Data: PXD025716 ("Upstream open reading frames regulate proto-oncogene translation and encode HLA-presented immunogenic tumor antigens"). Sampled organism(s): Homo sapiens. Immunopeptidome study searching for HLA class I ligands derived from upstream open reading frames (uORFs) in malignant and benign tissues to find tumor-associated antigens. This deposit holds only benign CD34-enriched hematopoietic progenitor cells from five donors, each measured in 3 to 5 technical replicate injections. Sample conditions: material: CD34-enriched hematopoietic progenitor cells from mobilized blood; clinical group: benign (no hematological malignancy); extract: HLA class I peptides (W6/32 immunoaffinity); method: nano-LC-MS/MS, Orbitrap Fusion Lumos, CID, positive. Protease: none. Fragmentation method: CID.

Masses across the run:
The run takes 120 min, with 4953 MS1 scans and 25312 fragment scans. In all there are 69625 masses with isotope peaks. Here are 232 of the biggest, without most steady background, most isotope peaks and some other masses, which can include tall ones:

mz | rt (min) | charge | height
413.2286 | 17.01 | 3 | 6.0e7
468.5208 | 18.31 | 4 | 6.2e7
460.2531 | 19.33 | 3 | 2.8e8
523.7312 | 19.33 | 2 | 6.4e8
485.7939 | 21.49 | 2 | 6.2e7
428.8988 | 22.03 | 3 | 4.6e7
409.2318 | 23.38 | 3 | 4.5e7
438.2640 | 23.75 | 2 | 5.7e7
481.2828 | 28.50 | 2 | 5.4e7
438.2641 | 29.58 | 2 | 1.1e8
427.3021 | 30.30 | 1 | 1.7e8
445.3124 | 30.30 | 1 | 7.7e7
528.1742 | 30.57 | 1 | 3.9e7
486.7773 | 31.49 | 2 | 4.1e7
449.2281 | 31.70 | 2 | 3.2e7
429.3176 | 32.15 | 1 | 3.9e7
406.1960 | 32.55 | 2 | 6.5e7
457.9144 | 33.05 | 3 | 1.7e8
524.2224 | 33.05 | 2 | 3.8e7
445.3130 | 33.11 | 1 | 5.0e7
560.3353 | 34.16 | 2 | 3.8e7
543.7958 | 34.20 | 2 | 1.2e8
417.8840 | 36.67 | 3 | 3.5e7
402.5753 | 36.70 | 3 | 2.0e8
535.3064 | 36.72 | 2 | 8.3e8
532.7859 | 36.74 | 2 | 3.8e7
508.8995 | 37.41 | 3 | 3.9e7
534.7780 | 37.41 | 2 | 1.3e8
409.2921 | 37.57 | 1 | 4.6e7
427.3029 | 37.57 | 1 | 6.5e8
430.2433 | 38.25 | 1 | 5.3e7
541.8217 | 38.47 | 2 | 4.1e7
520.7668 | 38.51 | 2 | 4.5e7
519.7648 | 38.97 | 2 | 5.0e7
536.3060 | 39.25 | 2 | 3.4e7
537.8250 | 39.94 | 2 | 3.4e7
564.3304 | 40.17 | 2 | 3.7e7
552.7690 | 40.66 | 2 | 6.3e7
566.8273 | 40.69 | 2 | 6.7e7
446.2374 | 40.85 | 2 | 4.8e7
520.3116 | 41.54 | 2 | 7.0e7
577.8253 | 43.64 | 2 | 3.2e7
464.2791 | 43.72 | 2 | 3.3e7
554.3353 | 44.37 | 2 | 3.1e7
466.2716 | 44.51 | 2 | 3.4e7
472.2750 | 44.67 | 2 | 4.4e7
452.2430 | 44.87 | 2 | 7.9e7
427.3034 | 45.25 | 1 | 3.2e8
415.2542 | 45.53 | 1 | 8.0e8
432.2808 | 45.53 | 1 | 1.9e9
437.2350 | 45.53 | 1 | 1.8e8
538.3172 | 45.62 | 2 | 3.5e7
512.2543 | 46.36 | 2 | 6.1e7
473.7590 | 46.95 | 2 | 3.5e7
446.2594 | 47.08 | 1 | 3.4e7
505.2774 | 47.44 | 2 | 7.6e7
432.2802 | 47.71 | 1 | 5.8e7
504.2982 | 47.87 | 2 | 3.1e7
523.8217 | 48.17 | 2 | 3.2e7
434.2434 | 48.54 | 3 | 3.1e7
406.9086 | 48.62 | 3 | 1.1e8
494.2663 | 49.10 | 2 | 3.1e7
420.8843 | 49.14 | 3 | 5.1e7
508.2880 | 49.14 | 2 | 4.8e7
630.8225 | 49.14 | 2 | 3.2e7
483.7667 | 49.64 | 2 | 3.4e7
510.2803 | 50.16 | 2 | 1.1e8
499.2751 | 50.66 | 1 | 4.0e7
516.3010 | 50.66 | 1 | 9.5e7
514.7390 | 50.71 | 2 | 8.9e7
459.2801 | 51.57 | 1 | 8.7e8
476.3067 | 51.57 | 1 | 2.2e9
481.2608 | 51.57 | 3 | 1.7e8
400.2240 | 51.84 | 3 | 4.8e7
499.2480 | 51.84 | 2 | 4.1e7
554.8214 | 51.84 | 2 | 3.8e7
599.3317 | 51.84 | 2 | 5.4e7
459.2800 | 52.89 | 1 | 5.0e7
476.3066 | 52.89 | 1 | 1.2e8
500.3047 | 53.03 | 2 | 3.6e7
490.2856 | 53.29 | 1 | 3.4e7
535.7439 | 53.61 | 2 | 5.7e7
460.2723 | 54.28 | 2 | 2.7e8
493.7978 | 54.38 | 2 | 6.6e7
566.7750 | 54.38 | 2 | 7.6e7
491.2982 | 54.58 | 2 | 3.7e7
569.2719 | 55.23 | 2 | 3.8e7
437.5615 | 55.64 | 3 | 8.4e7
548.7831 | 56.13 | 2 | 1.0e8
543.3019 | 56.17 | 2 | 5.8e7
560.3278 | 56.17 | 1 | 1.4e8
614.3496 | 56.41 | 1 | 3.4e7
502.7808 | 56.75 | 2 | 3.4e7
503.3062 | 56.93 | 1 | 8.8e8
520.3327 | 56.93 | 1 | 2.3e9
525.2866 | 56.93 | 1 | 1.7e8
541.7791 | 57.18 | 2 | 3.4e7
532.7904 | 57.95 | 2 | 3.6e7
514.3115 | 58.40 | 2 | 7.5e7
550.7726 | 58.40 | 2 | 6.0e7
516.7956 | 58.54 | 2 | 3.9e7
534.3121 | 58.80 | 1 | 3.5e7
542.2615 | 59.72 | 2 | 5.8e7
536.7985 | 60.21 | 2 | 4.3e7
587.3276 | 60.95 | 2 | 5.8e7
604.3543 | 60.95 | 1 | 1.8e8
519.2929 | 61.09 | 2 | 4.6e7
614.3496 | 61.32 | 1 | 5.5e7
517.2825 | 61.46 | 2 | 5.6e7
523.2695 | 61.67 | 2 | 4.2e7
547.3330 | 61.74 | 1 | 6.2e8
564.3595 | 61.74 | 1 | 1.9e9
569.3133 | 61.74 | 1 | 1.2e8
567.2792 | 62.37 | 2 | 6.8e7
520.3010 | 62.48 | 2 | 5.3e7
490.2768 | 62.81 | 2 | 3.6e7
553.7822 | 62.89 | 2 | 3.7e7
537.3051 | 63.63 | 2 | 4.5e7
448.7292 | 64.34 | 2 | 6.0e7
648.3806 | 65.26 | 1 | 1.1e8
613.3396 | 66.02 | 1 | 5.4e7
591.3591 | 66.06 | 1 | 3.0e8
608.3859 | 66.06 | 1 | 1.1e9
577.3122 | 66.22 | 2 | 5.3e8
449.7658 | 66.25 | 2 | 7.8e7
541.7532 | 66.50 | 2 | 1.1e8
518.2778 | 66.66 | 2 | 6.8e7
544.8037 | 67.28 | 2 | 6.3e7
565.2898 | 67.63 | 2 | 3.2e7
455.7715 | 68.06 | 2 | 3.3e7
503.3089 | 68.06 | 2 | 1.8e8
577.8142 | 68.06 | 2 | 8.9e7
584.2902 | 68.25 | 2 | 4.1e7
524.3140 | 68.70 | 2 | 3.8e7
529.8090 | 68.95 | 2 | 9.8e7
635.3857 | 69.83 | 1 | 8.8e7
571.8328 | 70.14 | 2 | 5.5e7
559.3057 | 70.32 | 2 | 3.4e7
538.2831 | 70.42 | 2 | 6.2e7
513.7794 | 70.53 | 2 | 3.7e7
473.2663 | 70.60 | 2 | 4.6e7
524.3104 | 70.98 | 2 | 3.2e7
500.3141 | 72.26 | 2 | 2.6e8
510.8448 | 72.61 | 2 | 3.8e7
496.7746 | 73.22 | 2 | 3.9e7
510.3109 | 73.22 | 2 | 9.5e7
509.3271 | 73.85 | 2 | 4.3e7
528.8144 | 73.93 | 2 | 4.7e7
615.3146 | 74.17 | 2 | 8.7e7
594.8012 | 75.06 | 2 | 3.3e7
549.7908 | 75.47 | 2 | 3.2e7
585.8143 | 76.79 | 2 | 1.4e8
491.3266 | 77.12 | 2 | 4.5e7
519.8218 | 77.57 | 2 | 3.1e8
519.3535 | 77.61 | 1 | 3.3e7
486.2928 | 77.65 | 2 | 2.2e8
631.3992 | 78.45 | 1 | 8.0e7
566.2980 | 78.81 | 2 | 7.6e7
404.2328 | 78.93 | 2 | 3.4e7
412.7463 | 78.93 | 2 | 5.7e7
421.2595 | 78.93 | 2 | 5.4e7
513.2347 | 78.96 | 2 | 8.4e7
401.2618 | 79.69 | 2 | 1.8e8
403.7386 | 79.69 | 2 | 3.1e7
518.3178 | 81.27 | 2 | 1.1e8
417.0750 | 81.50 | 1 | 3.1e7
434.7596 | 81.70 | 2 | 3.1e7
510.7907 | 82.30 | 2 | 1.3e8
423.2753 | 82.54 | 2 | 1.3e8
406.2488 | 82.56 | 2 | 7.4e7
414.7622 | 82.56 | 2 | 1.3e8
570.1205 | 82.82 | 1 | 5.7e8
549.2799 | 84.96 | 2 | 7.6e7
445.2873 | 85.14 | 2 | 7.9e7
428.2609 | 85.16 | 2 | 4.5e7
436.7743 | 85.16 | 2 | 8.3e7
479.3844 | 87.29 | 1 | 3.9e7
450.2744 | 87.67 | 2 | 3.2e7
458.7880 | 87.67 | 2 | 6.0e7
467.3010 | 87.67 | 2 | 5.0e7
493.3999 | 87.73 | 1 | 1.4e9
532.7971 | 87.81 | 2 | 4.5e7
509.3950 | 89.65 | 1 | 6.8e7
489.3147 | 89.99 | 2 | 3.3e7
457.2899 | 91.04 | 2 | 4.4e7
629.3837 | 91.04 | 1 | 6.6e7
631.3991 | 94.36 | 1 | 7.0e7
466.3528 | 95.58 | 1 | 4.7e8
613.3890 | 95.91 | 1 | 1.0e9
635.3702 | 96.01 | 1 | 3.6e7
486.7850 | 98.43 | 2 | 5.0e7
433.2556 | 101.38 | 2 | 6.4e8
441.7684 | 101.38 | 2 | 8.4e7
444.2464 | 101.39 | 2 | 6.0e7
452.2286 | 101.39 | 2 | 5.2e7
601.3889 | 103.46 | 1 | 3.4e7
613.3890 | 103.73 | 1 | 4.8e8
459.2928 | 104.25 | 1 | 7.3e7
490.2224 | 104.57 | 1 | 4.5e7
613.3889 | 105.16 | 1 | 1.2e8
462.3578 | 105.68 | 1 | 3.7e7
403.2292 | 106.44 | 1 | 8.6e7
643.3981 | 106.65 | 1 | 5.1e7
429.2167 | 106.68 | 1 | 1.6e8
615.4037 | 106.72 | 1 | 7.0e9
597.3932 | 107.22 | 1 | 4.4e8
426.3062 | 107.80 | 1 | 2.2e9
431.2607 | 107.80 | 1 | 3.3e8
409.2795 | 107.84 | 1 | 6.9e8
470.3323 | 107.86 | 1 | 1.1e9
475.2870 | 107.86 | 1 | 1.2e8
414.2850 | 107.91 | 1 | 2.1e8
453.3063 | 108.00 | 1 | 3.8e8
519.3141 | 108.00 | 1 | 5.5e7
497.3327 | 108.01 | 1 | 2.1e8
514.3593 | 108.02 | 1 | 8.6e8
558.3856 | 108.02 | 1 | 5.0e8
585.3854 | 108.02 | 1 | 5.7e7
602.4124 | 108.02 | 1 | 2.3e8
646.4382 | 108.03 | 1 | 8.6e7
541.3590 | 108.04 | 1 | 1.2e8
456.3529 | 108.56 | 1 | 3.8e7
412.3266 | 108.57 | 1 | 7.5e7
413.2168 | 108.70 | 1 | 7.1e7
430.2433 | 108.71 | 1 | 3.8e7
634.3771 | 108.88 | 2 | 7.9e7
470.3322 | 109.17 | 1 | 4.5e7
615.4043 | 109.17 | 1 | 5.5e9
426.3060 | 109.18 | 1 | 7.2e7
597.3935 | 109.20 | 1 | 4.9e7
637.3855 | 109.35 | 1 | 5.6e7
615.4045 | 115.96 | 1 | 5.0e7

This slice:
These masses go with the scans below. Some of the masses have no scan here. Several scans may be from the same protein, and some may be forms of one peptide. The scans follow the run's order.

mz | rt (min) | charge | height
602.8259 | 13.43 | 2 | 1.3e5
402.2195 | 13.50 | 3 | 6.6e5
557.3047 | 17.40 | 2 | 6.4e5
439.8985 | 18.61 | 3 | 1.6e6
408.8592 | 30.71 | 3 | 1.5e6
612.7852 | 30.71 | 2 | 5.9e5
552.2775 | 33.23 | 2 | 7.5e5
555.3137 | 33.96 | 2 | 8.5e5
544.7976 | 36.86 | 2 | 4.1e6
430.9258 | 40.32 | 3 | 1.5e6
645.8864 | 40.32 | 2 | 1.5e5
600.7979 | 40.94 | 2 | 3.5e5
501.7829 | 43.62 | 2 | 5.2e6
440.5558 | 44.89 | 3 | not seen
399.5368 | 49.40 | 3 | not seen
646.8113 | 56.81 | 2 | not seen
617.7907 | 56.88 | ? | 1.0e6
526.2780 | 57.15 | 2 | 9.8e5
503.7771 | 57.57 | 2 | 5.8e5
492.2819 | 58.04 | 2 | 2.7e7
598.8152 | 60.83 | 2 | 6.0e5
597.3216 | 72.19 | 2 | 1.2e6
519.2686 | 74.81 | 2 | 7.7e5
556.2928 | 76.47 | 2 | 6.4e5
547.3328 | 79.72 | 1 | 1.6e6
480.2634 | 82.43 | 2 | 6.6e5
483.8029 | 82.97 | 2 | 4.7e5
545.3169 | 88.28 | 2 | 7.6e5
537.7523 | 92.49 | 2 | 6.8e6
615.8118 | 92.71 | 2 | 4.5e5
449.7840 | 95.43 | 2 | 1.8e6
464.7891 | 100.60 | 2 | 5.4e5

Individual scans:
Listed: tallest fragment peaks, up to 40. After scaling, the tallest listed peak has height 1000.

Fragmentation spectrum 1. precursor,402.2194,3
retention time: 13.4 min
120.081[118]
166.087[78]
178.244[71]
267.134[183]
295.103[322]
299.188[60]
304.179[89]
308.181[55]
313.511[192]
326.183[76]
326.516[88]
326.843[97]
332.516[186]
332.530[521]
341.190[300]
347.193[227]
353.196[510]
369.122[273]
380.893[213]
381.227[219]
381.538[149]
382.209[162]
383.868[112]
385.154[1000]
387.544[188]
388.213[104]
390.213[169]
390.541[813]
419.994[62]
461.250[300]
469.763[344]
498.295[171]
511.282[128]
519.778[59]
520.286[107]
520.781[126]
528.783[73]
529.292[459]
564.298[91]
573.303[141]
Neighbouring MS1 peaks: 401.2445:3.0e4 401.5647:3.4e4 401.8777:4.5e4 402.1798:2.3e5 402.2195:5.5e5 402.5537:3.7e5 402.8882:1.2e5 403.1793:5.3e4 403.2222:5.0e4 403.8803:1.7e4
Top hit: RRQRGFHTF (90%)
Protein: AMP deaminase 2 (AMPD2, Q01433)
Peak assignments: 469.763 b7^2 | 461.250 b7-NH3^2 | 267.134 y2 | 511.282 b8-H2O^2 | 120.081 F immonium | 520.286 b8^2 | 166.087 y1 | 299.188 b4^2

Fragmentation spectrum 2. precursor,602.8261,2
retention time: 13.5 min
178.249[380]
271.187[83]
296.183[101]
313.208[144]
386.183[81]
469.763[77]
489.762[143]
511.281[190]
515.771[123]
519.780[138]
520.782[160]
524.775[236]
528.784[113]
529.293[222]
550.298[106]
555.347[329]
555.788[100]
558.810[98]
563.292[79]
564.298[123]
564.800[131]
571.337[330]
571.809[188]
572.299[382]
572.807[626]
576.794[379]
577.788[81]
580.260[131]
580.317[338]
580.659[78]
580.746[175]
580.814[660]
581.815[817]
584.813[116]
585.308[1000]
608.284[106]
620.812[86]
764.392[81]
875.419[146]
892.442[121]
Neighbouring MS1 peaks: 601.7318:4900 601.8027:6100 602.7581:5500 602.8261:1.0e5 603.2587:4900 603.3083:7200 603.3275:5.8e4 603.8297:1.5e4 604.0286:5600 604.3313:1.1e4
Top hit: RRQRGFHTF (99%)
Protein: AMP deaminase 2 (AMPD2, Q01433)
Peak assignments: 524.775 y8^2 | 511.281 b8-H2O^2 | 875.419 y7-NH3 | 313.208 b2 | 515.771 y8-H2O^2 | 892.442 y7 | 608.284 y5 | 296.183 b2-NH3 | 386.183 y3-H2O | 764.392 y6 | 469.763 b7^2

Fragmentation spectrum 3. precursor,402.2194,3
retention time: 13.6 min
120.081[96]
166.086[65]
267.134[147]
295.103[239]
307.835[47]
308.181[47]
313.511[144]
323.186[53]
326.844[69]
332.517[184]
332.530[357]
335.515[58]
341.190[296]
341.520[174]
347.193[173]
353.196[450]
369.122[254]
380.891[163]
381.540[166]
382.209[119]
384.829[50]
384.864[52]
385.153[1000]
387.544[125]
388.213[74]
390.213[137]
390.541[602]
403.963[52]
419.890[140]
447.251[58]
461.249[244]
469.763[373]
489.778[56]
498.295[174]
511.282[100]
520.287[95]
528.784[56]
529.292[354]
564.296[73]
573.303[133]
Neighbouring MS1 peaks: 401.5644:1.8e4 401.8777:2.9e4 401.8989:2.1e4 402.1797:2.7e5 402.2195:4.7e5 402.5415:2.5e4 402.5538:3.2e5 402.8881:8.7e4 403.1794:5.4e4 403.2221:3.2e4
The same precursor as scan 1 and at about the same time. The peaks in common include scan 1's b7^2, b8^2, y1 and y2.
Top hit: RRQRGFHTF (90%)
Protein: AMP deaminase 2 (AMPD2, Q01433)
Peak assignments: 469.763 b7^2 | 461.249 b7-NH3^2 | 267.134 y2 | 511.282 b8-H2O^2 | 120.081 F immonium | 520.287 b8^2 | 166.086 y1

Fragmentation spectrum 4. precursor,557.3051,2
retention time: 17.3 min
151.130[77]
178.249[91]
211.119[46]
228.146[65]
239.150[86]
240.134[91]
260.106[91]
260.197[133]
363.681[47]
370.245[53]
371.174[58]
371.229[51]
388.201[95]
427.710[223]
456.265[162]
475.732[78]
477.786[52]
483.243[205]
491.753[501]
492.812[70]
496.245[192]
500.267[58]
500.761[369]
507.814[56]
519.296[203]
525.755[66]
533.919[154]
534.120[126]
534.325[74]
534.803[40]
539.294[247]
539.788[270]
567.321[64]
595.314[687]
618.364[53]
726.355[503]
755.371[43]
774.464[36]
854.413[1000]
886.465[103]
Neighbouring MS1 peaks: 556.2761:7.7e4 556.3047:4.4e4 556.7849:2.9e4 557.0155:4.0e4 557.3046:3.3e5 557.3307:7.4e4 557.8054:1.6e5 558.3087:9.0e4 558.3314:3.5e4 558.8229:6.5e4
Top hit: ARHMVMQKL (99%)
Protein: Poly(U)-binding-splicing factor PUF60 (PUF60, Q9UHX1)
Peak assignments: 854.413 b7 | 595.314 b5 | 726.355 b6 | 491.753 b8^2 | 427.710 b7^2 | 483.243 b8-NH3^2 | 519.296 y4 | 496.245 b4 | 260.197 y2 | 886.465 y7 | 388.201 int MQK | 260.106 int MQ | 228.146 b2 | 567.321 a5 | 370.245 y3-H2O | 618.364 y5 | 371.229 y3-NH3 | 363.681 b6^2 | 211.119 b2-NH3

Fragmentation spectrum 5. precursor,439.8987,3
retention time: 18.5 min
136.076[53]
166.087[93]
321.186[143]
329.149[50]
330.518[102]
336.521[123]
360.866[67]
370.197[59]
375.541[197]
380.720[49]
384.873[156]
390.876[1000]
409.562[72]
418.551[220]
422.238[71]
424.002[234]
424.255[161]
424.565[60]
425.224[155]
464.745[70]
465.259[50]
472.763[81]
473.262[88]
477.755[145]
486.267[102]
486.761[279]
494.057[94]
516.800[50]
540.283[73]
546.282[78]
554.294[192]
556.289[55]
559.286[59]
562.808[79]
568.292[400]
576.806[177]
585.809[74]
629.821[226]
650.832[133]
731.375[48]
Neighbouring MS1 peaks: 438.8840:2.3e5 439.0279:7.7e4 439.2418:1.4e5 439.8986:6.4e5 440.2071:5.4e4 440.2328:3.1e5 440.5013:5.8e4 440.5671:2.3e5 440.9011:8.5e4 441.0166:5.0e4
Top hit: RRYRQQTYF (90%)
Protein: Abnormal spindle-like microcephaly-associated protein (ASPM, Q8IZT6)
Peak assignments: 568.292 b8-NH3^2 | 486.761 b7-NH3^2 | 576.806 b8^2 | 486.267 b7-H2O^2 | 166.087 y1 | 136.076 Y immonium | 329.149 y2 | 380.720 b5^2

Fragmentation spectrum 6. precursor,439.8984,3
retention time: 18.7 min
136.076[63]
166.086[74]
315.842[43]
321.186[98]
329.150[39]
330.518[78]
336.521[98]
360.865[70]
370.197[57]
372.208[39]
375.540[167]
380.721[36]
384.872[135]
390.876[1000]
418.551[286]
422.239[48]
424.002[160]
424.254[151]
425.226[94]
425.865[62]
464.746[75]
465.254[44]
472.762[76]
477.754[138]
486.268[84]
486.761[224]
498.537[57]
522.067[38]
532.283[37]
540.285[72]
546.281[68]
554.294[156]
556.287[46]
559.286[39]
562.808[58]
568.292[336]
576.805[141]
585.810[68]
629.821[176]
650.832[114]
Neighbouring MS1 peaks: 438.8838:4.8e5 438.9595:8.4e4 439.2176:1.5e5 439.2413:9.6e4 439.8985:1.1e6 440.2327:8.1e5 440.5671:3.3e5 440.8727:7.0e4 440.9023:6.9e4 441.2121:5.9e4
Same precursor as scan 5 and at about the same time. Recurring here: that scan's b5^2, b8^2, y1 and y2.
Top hit: RRYRQQTYF (90%)
Protein: Abnormal spindle-like microcephaly-associated protein (ASPM, Q8IZT6)
Peak assignments: 568.292 b8-NH3^2 | 486.761 b7-NH3^2 | 576.805 b8^2 | 486.268 b7-H2O^2 | 166.086 y1 | 136.076 Y immonium | 372.208 b5-NH3^2 | 329.150 y2 | 380.721 b5^2

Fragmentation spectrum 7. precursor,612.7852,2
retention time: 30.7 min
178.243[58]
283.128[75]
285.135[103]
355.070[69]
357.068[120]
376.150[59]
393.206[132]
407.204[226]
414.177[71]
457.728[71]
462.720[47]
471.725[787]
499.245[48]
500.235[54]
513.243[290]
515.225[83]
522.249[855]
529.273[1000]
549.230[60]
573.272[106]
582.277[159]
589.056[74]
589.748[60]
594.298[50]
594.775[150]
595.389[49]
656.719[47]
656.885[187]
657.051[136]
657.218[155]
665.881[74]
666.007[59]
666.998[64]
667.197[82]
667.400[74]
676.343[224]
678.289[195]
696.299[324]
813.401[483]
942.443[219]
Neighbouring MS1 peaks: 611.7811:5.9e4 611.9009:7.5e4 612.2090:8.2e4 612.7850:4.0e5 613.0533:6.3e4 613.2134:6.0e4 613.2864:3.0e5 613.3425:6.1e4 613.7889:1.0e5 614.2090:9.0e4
Top hit: GRISDFHETY (99%)
Protein: BCL-6 corepressor (BCOR, Q6W2J9)
Peak assignments: 529.273 b5 | 522.249 b9^2 | 471.725 b8^2 | 813.401 b7 | 696.299 y5 | 513.243 b9-H2O^2 | 407.204 b7^2 | 676.343 b6 | 942.443 b8 | 678.289 y5-H2O | 285.135 int FH | 515.225 int FHET | 283.128 y2 | 414.177 int FHE | 549.230 y4 | 462.720 b8-H2O^2

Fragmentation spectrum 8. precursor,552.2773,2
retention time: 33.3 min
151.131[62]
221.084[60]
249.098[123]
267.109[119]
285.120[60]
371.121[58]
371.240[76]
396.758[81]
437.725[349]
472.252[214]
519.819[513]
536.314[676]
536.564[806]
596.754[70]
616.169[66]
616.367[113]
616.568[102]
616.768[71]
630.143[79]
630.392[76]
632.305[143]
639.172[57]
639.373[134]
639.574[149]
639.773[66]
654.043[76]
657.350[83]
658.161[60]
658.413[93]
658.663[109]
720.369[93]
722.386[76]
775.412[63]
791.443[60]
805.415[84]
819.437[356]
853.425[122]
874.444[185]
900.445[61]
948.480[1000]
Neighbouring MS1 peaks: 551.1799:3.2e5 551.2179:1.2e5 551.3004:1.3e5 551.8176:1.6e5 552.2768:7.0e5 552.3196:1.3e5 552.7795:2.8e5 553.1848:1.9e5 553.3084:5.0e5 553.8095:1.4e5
Top hit: SRLDFTVEH (99%)
Protein: BOS complex subunit NOMO2 (NOMO2, Q5JPE7) (or a close relative)
Peak assignments: 948.480 b8 | 819.437 b7 | 472.252 b4 | 632.305 y5 | 267.109 y2-H2O | 720.369 b6 | 285.120 y2 | 791.443 a7

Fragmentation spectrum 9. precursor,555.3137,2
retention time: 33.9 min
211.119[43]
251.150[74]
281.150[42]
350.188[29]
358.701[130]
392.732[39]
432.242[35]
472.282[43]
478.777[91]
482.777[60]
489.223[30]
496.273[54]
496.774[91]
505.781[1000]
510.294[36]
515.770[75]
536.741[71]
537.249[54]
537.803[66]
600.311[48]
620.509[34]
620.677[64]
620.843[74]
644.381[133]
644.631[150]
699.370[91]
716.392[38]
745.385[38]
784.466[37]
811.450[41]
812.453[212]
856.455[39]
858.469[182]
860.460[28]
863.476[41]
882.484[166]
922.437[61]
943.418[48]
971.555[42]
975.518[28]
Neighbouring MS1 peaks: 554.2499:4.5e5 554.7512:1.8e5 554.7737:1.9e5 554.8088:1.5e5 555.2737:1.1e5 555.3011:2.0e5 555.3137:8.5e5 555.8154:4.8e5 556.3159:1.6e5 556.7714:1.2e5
Top hit: ARAFNRIYV (99%)
Protein: Poly(U)-binding-splicing factor PUF60 (PUF60, Q9UHX1)
Peak assignments: 812.453 b7-NH3 | 882.484 y7 | 358.701 b6^2 | 699.370 b6-NH3 | 496.774 b8^2 | 211.119 b2-NH3 | 281.150 y2 | 811.450 y6 | 716.392 b6 | 350.188 b6-NH3^2 | 975.518 b8-NH3
Likely co-fragmented peptide: HLLERVDQV, 2+, precursor 554.81. Ions: 251.150 b2 | 745.385 y6 | 858.469 y7 | 863.476 b7 | 971.555 y8

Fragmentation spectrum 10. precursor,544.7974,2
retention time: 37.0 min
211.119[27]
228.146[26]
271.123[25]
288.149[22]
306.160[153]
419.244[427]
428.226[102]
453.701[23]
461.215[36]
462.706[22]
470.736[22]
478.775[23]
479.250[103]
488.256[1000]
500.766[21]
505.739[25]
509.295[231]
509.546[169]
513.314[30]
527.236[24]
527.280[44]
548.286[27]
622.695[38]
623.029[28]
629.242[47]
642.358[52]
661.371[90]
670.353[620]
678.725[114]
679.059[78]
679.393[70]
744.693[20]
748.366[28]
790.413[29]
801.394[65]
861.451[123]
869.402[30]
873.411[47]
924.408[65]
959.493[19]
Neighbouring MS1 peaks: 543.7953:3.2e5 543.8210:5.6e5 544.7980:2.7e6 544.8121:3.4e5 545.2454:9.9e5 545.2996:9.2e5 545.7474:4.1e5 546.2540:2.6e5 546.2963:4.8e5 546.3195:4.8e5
Top hit: ARAELEMRL (99%)
Protein: Nuclear mitotic apparatus protein 1 (NUMA1, Q14980)
Peak assignments: 670.353 b6 | 419.244 y3 | 861.451 y7 | 479.250 b8^2 | 428.226 b4 | 661.371 y5 | 801.394 b7 | 642.358 a6 | 790.413 y6 | 211.119 b2-NH3 | 548.286 y4 | 228.146 b2 | 470.736 b8-NH3^2 | 288.149 int MR | 500.766 y8-NH3^2

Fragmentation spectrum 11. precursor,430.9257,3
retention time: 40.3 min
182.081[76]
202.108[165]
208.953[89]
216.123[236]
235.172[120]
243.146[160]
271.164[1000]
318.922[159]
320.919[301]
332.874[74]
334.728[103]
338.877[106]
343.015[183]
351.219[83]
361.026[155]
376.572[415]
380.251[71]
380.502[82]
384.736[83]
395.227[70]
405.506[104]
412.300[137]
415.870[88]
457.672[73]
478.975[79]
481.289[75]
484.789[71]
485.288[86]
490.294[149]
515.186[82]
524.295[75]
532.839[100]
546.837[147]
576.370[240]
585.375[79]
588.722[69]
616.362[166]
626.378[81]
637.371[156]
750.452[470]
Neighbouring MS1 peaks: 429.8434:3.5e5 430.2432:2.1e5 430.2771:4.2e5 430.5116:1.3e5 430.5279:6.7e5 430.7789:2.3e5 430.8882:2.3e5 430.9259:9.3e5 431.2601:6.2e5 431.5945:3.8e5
Top hit: RRLDIVRSLY (90%)
Protein: von Hippel-Lindau disease tumor suppressor (VHL, P40337)
Peak assignments: 271.164 b4^2 | 750.452 y6 | 637.371 y5 | 490.294 b8-NH3^2 | 546.837 b9-NH3^2 | 182.081 y1 | 524.295 b4-NH3

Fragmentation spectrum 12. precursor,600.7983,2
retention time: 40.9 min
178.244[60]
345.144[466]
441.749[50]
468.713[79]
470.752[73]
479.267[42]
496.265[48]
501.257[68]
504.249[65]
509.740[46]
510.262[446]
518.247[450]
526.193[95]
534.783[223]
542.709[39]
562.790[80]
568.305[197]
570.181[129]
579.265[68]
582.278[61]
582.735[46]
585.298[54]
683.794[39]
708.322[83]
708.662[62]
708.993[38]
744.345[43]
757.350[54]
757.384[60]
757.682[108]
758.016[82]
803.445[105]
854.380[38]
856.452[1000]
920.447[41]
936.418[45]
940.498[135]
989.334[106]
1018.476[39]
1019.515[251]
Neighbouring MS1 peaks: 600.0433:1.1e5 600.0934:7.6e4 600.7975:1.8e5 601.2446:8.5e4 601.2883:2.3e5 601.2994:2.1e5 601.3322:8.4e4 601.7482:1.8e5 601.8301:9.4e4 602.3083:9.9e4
Top hit: LRAEDTAVYY (90%)
Protein: Immunoglobulin heavy variable 3-30-5 (IGHV3-30-5, P0DP03) (or a close relative)
Peak assignments: 856.452 b8 | 345.144 y2 | 510.262 b9^2 | 1019.515 b9 | 501.257 b9-H2O^2 | 757.384 b7 | 585.298 b5

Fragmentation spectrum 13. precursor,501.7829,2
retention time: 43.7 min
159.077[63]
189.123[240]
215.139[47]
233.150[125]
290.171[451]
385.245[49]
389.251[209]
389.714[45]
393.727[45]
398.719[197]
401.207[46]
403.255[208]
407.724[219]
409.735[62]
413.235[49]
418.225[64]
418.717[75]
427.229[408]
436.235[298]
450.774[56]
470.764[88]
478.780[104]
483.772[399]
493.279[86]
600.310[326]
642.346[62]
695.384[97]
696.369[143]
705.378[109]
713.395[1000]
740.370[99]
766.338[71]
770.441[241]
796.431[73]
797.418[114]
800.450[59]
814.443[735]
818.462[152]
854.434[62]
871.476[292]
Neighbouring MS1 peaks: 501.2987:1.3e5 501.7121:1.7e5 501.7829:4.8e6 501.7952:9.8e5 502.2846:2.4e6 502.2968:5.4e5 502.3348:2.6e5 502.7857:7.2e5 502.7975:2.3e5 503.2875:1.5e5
Top hit: QRTDVLTGL (99%)
Protein: Sterile alpha motif domain-containing protein 1 (SAMD1, Q6SPF0)
Peak assignments: 713.395 b6 | 814.443 b7 | 290.171 y3 | 427.229 b8-H2O^2 | 600.310 b5 | 436.235 b8^2 | 189.123 y2 | 407.724 b7^2 | 403.255 y4 | 398.719 b7-H2O^2 | 696.369 b6-NH3 | 797.418 b7-NH3 | 695.384 b6-H2O | 796.431 b7-H2O | 159.077 int TG | 854.434 b8-NH3 | 385.245 y4-H2O | 215.139 int LT

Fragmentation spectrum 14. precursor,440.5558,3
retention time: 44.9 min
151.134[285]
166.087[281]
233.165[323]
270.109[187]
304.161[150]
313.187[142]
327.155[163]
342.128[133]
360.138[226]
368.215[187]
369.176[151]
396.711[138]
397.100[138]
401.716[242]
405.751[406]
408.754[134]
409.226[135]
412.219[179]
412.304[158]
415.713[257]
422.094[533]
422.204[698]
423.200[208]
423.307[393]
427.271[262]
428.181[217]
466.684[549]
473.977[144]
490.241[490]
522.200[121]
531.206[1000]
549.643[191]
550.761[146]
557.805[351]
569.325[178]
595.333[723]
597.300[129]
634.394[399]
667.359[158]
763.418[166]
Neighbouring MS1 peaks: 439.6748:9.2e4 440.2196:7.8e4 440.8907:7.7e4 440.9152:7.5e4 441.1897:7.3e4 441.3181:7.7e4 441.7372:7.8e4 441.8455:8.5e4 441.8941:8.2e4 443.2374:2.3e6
Top hit: ARLYYYWER (90%)
Protein: DNA dC->dU-editing enzyme APOBEC-3F (APOBEC3F, Q8IUX4) (or a close relative)
Peak assignments: 490.241 y3 | 415.713 b6^2 | 327.155 y4^2 | 667.359 b5 | 304.161 y2

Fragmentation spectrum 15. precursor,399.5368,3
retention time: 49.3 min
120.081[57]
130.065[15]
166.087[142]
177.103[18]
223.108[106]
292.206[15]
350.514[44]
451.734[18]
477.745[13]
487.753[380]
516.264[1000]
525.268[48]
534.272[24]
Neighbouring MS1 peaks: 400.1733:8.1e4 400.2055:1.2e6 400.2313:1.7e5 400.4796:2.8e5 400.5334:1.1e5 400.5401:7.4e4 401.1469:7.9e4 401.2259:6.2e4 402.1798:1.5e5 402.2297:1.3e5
Top hit: RRAFEAGWGF (60%); or something unlisted (40%)
Protein: Dihydropyrimidine dehydrogenase [NADP(+)] (DPYD, Q12882), if the peptide is right
Peak assignments: 516.264 b9^2 | 487.753 b8^2 | 166.087 y1 | 223.108 y2 | 120.081 F immonium

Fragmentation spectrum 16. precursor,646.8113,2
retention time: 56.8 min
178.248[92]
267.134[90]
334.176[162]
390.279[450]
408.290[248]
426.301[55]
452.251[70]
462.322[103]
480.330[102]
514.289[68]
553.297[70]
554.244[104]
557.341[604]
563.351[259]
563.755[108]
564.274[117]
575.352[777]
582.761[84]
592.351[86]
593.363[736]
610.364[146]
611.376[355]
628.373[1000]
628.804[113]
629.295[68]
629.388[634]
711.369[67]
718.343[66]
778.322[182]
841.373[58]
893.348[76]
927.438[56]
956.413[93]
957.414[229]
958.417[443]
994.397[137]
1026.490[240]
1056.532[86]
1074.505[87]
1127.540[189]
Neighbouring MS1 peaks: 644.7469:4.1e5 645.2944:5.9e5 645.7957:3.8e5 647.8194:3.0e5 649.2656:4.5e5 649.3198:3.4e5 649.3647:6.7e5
Top hit: AFFDTASTGKTF (90%)
Protein: Fibrinogen alpha chain (FGA, P02671)
Peak assignments: 1026.490 b10 | 1127.540 b11 | 564.274 b11^2 | 267.134 y2 | 1074.505 y10 | 452.251 y4 | 553.297 y5 | 711.369 y7 | 841.373 b8 | 927.438 y9

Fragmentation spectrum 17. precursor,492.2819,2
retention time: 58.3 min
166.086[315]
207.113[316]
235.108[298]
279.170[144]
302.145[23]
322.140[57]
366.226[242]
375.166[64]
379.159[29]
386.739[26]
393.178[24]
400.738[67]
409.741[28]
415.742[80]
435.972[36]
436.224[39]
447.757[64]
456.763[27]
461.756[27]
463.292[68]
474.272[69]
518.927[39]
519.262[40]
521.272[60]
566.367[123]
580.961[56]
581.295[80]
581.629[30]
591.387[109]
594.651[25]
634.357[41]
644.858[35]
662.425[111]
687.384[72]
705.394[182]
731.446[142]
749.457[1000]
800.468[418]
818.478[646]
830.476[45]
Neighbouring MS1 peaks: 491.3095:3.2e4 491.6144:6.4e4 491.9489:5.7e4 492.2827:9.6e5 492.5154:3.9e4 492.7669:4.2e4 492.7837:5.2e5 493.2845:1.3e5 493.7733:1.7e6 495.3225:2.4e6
Top hit: AYSAKIALF (99%)
Protein: Dihydropyrimidine dehydrogenase [NADP(+)] (DPYD, Q12882)
Peak assignments: 749.457 y7 | 818.478 b8 | 800.468 b8-H2O | 207.113 a2 | 166.086 y1 | 235.108 b2 | 366.226 y7-H2O^2 | 705.394 b7 | 279.170 y2 | 731.446 y7-H2O | 662.425 y6 | 591.387 y5 | 687.384 b7-H2O | 463.292 y4 | 400.738 b8-H2O^2 | 447.757 y8-H2O^2 | 375.166 b4-H2O | 521.272 b5 | 322.140 b3 | 634.357 b6 | 409.741 b8^2 | 456.763 y8^2 | 393.178 b4

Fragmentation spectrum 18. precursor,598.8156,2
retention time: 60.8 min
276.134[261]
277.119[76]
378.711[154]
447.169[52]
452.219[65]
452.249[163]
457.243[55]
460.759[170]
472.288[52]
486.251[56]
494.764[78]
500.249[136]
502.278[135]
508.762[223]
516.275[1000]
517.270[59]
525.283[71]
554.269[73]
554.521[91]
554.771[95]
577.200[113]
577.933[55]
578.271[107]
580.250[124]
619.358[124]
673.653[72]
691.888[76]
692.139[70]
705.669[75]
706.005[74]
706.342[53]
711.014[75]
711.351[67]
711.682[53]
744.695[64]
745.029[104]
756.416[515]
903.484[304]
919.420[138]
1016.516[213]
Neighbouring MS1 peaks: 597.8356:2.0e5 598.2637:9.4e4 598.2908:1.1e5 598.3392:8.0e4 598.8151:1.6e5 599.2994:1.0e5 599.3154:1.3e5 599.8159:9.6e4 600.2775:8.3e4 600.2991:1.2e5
Top hit: TRLTFHFQF (99%)
Protein: Sulfotransferase 1C4 (SULT1C4, O75897)
Peak assignments: 516.275 b8^2 | 756.416 b6 | 903.484 b7 | 276.134 y2-H2O | 452.249 b7^2 | 378.711 b6^2 | 619.358 b5 | 578.271 y4 | 277.119 y2-NH3 | 472.288 b4

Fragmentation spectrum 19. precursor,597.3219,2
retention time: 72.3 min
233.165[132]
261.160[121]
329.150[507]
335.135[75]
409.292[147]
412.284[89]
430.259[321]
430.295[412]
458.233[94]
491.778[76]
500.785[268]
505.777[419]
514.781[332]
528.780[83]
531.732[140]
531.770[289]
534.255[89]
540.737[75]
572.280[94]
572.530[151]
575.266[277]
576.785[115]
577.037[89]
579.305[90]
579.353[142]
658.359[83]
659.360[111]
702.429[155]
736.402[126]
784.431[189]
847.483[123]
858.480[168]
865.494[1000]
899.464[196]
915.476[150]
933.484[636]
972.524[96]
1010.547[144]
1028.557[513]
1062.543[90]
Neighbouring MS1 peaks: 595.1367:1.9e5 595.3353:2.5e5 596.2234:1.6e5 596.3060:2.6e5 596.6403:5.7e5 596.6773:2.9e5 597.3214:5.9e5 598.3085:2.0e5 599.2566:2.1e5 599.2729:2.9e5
Top hit: IFTARLYYF (99%)
Protein: DNA dC->dU-editing enzyme APOBEC-3F (APOBEC3F, Q8IUX4) (or a close relative)
Peak assignments: 865.494 b7 | 933.484 y7 | 1028.557 b8 | 329.150 y2 | 505.777 b8-H2O^2 | 514.781 b8^2 | 531.770 y8-H2O^2 | 702.429 b6 | 915.476 y7-H2O | 1010.547 b8-H2O | 233.165 a2 | 847.483 b7-H2O | 261.160 b2 | 1062.543 y8-H2O

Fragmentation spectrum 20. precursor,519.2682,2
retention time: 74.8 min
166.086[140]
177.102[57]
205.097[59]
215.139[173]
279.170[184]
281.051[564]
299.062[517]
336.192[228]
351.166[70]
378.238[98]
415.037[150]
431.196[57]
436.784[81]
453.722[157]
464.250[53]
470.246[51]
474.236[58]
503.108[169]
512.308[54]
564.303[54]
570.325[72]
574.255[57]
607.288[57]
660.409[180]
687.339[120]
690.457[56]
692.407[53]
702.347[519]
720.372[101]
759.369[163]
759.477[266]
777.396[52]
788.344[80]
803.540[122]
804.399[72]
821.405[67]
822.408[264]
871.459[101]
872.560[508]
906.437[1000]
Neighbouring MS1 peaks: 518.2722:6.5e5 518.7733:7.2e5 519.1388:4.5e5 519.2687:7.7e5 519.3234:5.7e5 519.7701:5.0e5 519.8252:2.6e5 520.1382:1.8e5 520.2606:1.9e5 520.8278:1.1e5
Top hit: (-17.03)-QYAKDIGFI (99%)
Protein: Small ribosomal subunit protein uS14 (RPS29, P62273)
Peak assignments: 906.437 b8 | 702.347 b6 | 336.192 y3 | 279.170 y2 | 759.369 b7 | 453.722 b8^2 | 474.236 b4 | 564.303 y5
Likely co-fragmented peptide: AYLKAIVLF, 2+, precursor 519.32. Ions: 166.086 y1 | 378.238 y3 | 660.409 b6 | 690.457 y6 | 759.477 b7 | 803.540 y7 | 872.560 b8

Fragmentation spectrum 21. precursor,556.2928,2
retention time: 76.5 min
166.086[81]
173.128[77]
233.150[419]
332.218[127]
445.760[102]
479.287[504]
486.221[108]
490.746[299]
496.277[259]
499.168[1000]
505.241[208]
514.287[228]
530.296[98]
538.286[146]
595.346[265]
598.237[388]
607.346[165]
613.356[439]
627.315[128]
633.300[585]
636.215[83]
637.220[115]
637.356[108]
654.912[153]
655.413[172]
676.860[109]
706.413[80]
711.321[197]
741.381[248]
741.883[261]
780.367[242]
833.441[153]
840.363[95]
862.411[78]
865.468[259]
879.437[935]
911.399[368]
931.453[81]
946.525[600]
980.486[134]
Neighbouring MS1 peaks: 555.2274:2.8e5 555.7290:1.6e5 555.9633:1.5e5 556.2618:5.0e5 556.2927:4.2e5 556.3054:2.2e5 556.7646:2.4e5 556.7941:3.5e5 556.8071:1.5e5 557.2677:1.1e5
Top hit: NYQVQFVTL (99%)
Protein: General transcription factor 3C polypeptide 4 (GTF3C4, Q9UKN8)
Peak assignments: 879.437 b7 | 633.300 b5 | 479.287 y4 | 233.150 y2 | 780.367 b6 | 505.241 b4 | 607.346 y5 | 980.486 b8 | 332.218 y3 | 706.413 y6 | 862.411 b7-NH3

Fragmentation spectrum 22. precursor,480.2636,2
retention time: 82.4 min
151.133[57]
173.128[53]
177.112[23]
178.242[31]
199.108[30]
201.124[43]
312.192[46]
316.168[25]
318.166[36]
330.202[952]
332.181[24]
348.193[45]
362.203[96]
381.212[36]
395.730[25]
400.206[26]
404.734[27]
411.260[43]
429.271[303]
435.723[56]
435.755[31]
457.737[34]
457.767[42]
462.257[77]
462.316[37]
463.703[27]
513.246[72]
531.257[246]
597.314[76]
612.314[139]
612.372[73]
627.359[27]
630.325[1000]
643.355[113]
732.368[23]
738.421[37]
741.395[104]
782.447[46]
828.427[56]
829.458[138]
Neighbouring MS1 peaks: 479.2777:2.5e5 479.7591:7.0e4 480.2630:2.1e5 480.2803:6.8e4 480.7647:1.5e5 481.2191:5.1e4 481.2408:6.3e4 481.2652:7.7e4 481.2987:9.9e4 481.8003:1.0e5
Top hit: SLGSWVPTI (99%)
Protein: Granulocyte colony-stimulating factor receptor (CSF3R, Q99062)
Peak assignments: 630.325 b6 | 330.202 y3 | 429.271 y4 | 531.257 b5 | 612.314 b6-H2O | 741.395 y7-H2O | 513.246 b5-H2O | 828.427 b8 | 173.128 a2 | 312.192 y3-H2O | 411.260 y4-H2O | 201.124 b2 | 199.108 int PT

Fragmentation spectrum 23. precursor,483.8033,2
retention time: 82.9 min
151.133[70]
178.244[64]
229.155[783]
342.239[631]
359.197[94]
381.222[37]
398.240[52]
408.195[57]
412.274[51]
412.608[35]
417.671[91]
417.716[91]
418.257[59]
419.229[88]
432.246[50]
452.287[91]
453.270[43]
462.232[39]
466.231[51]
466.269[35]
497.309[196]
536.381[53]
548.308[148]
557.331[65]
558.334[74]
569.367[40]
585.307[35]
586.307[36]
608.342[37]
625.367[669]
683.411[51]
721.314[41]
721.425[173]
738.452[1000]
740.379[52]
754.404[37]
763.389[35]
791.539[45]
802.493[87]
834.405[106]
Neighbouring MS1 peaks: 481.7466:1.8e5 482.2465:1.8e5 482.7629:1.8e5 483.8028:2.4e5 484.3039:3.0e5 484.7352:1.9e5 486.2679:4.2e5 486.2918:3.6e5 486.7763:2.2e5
Top hit: ALVNVQIPL (99%)
Protein: Mitochondrial potassium channel ATP-binding subunit (ABCB8, Q9NUT2)
Peak assignments: 738.452 b7 | 229.155 y2 | 625.367 b6 | 342.239 y3 | 497.309 b5 | 721.425 b7-NH3 | 452.287 y4-H2O | 398.240 b4 | 683.411 y6 | 453.270 y4-NH3 | 569.367 y5 | 608.342 b6-NH3

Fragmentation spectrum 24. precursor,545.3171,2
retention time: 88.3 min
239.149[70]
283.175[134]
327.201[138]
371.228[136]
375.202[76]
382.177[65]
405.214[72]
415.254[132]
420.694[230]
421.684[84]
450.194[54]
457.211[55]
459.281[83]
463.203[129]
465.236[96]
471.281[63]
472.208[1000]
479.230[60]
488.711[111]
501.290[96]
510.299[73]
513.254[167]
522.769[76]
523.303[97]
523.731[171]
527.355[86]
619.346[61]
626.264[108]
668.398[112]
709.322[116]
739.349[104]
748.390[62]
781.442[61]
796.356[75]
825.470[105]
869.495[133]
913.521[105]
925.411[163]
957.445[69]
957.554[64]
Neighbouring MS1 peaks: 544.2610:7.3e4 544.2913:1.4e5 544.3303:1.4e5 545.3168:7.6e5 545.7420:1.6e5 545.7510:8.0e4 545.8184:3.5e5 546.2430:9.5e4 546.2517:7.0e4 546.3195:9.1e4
Top hit: NLFKQVDLI (20%); or YQLTIEPLL (15%); or something unlisted (65%)
Protein: General transcription factor 3C polypeptide 4 (GTF3C4, Q9UKN8), if the peptide is right
Peak assignments, assuming the first: 459.281 y4 | 375.202 b3

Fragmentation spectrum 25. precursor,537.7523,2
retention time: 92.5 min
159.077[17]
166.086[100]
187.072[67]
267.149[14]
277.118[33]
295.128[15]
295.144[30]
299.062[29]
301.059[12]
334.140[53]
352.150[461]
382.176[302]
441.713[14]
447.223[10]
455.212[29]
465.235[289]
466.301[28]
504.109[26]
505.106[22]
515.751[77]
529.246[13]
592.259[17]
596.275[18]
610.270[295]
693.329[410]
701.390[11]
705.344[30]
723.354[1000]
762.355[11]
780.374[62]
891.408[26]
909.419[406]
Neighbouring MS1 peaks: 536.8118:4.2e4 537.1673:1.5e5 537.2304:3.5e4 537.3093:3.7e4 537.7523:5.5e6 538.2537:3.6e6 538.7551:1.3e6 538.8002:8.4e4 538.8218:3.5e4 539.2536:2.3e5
Top hit: FFSPMLGEF (99%)
Protein: Fibrinogen alpha chain (FGA, P02671)
Peak assignments: 723.354 b6 | 352.150 y3 | 693.329 y6 | 909.419 b8 | 382.176 b3 | 610.270 b5 | 465.235 y4 | 166.086 y1 | 187.072 int GE | 780.374 b7 | 334.140 y3-H2O | 277.118 y2-H2O | 705.344 b6-H2O | 295.144 b2 | 891.408 b8-H2O | 596.275 y5 | 159.077 int GE-CO | 592.259 b5-H2O | 295.128 y2 | 267.149 a2 | 447.223 y4-H2O

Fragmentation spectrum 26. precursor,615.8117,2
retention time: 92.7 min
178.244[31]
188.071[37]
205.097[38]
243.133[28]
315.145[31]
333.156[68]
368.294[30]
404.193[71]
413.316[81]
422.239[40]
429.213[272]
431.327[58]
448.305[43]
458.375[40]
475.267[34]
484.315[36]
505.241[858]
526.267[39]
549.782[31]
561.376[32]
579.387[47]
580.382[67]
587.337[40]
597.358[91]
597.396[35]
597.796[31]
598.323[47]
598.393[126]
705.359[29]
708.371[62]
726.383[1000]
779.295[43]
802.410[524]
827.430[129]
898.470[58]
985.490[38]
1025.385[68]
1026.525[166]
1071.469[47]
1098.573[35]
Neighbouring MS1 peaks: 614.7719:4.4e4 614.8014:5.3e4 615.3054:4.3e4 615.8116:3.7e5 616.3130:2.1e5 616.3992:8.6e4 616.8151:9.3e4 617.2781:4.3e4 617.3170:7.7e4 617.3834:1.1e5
Top hit: LEWPSLTAQW (99%)
Protein: Histone-binding protein RBBP4 (RBBP4, Q09028)
Peak assignments: 726.383 b6 | 505.241 y4 | 802.410 y7 | 429.213 b3 | 1026.525 b9 | 827.430 b7 | 404.193 y3 | 333.156 y2 | 708.371 b6-H2O | 898.470 b8 | 598.323 int PSLTAQ | 526.267 b4 | 205.097 y1 | 315.145 y2-H2O | 705.359 y6 | 243.133 b2

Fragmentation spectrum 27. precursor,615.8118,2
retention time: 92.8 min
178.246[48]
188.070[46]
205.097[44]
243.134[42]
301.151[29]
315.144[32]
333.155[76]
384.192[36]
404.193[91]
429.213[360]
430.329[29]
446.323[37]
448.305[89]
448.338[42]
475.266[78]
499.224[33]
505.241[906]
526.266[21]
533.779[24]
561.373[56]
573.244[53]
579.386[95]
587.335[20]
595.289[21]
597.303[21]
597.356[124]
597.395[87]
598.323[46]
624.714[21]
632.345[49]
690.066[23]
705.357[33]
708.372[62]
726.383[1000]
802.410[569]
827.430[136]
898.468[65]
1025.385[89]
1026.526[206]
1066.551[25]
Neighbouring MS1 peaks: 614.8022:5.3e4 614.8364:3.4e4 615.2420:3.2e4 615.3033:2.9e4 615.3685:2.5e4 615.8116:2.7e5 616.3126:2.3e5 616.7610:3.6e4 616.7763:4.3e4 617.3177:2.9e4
Same precursor as scan 26 and at about the same time. Recurring here: that scan's b8, b9, y1, y2, y3, y4, y6 and y7.
Top hit: LEWPSLTAQW (99%)
Protein: Histone-binding protein RBBP4 (RBBP4, Q09028)
Peak assignments: 726.383 b6 | 505.241 y4 | 802.410 y7 | 429.213 b3 | 1026.526 b9 | 827.430 b7 | 404.193 y3 | 333.155 y2 | 898.468 b8 | 708.372 b6-H2O | 598.323 int PSLTAQ | 205.097 y1 | 243.134 b2 | 705.357 y6 | 315.144 y2-H2O | 301.151 int TAQ | 526.266 b4 | 595.289 b5-H2O

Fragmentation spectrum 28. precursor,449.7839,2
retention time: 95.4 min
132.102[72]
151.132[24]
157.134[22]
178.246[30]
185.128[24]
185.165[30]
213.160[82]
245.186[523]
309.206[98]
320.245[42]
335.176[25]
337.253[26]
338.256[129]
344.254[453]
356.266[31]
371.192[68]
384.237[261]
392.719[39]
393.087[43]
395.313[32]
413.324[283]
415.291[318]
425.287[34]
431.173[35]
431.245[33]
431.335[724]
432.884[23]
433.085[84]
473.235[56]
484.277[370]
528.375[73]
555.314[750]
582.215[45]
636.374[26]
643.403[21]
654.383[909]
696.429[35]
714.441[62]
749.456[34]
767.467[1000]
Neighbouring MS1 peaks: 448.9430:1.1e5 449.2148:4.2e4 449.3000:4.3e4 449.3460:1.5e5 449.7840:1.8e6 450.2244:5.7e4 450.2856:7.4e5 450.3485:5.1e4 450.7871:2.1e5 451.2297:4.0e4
Top hit: ALADLAVLL (98%)
Protein: Leukotriene B4 receptor 1 (LTB4R, Q15722)
Peak assignments: 767.467 b8 | 654.383 b7 | 555.314 b6 | 245.186 y2 | 344.254 y3 | 484.277 b5 | 415.291 y4 | 213.160 int VL | 528.375 y5 | 132.102 y1 | 371.192 b4 | 714.441 y7 | 696.429 y7-H2O | 749.456 b8-H2O | 185.165 int VL-CO | 636.374 b7-H2O | 185.128 b2 | 157.134 a2 | 643.403 y6

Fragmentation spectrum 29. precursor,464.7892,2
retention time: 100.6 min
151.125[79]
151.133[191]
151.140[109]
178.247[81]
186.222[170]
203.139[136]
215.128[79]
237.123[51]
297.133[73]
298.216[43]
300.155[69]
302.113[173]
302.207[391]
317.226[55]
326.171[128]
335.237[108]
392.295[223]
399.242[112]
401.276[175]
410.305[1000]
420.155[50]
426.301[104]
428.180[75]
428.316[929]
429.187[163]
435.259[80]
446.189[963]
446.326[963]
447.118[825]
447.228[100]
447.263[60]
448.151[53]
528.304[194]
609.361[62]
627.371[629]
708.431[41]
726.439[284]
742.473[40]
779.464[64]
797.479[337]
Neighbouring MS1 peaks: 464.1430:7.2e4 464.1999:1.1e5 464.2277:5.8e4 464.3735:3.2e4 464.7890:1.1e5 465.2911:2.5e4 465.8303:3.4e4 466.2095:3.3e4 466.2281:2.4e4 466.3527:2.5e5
Top hit: SVLDLVVAL (99%)
Protein: RRP12-like protein (RRP12, Q5JTH9)
Peak assignments: 627.371 b6 | 302.207 y3 | 797.479 b8 | 726.439 b7 | 528.304 b5 | 401.276 y4 | 203.139 y2 | 779.464 b8-H2O | 609.361 b6-H2O | 708.431 b7-H2O | 742.473 y7

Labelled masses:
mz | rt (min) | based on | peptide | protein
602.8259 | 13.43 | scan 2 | RRQRGFHTF | AMPD2
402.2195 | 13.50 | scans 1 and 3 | RRQRGFHTF | AMPD2
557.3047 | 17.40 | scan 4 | ARHMVMQKL | PUF60
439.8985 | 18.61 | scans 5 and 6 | RRYRQQTYF | ASPM
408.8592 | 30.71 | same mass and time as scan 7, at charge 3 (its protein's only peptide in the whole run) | GRISDFHETY | BCOR (rests on one peptide)
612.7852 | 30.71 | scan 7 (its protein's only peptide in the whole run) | GRISDFHETY | BCOR (rests on one peptide)
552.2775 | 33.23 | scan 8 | SRLDFTVEH | NOMO2 (or a close relative)
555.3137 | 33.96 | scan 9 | ARAFNRIYV | PUF60
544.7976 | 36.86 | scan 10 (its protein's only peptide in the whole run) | ARAELEMRL | NUMA1 (rests on one peptide)
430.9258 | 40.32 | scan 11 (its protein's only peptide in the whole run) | RRLDIVRSLY | VHL (rests on one peptide)
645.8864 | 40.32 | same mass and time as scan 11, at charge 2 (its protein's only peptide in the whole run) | RRLDIVRSLY | VHL (rests on one peptide)
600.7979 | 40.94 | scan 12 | LRAEDTAVYY | IGHV3-30-5 (or a close relative)
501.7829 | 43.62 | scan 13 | QRTDVLTGL | SAMD1
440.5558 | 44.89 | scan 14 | ARLYYYWER | APOBEC3F (or a close relative)
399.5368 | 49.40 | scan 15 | RRAFEAGWGF (uncertain) | DPYD, if the peptide is right
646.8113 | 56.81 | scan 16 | AFFDTASTGKTF | FGA
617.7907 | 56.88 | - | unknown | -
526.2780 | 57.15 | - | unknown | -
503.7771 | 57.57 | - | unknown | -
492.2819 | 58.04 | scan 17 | AYSAKIALF | DPYD
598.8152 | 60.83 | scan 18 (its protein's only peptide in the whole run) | TRLTFHFQF | SULT1C4 (rests on one peptide)
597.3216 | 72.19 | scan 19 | IFTARLYYF | APOBEC3F (or a close relative)
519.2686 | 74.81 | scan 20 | (-17.03)-QYAKDIGFI | RPS29
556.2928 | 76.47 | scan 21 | NYQVQFVTL | GTF3C4
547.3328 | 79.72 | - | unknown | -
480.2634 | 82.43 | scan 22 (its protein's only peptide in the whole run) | SLGSWVPTI | CSF3R (rests on one peptide)
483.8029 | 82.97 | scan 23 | ALVNVQIPL | ABCB8
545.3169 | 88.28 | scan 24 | NLFKQVDLI (only a guess) | GTF3C4, if the peptide is right
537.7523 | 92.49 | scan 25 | FFSPMLGEF | FGA
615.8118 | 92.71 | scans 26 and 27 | LEWPSLTAQW | RBBP4
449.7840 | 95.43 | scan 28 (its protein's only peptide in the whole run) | ALADLAVLL | LTB4R (rests on one peptide)
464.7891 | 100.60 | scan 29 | SVLDLVVAL | RRP12

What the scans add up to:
- Scans 4 and 9: 2 peptides of Poly(U)-binding-splicing factor PUF60 (PUF60, Q9UHX1). These scans cover residues 222-230 and 447-455 of its 559 residues.
- Scans 14 and 19: 2 peptides of DNA dC->dU-editing enzyme APOBEC-3F (APOBEC3F, Q8IUX4). These scans cover residues 120-128 and 301-309 of its 373 residues. Each could also come from a close relative.
- Scans 16 and 25: 2 peptides of Fibrinogen alpha chain (FGA, P02671). These scans cover residues 518-529 and 532-540 of its 866 residues.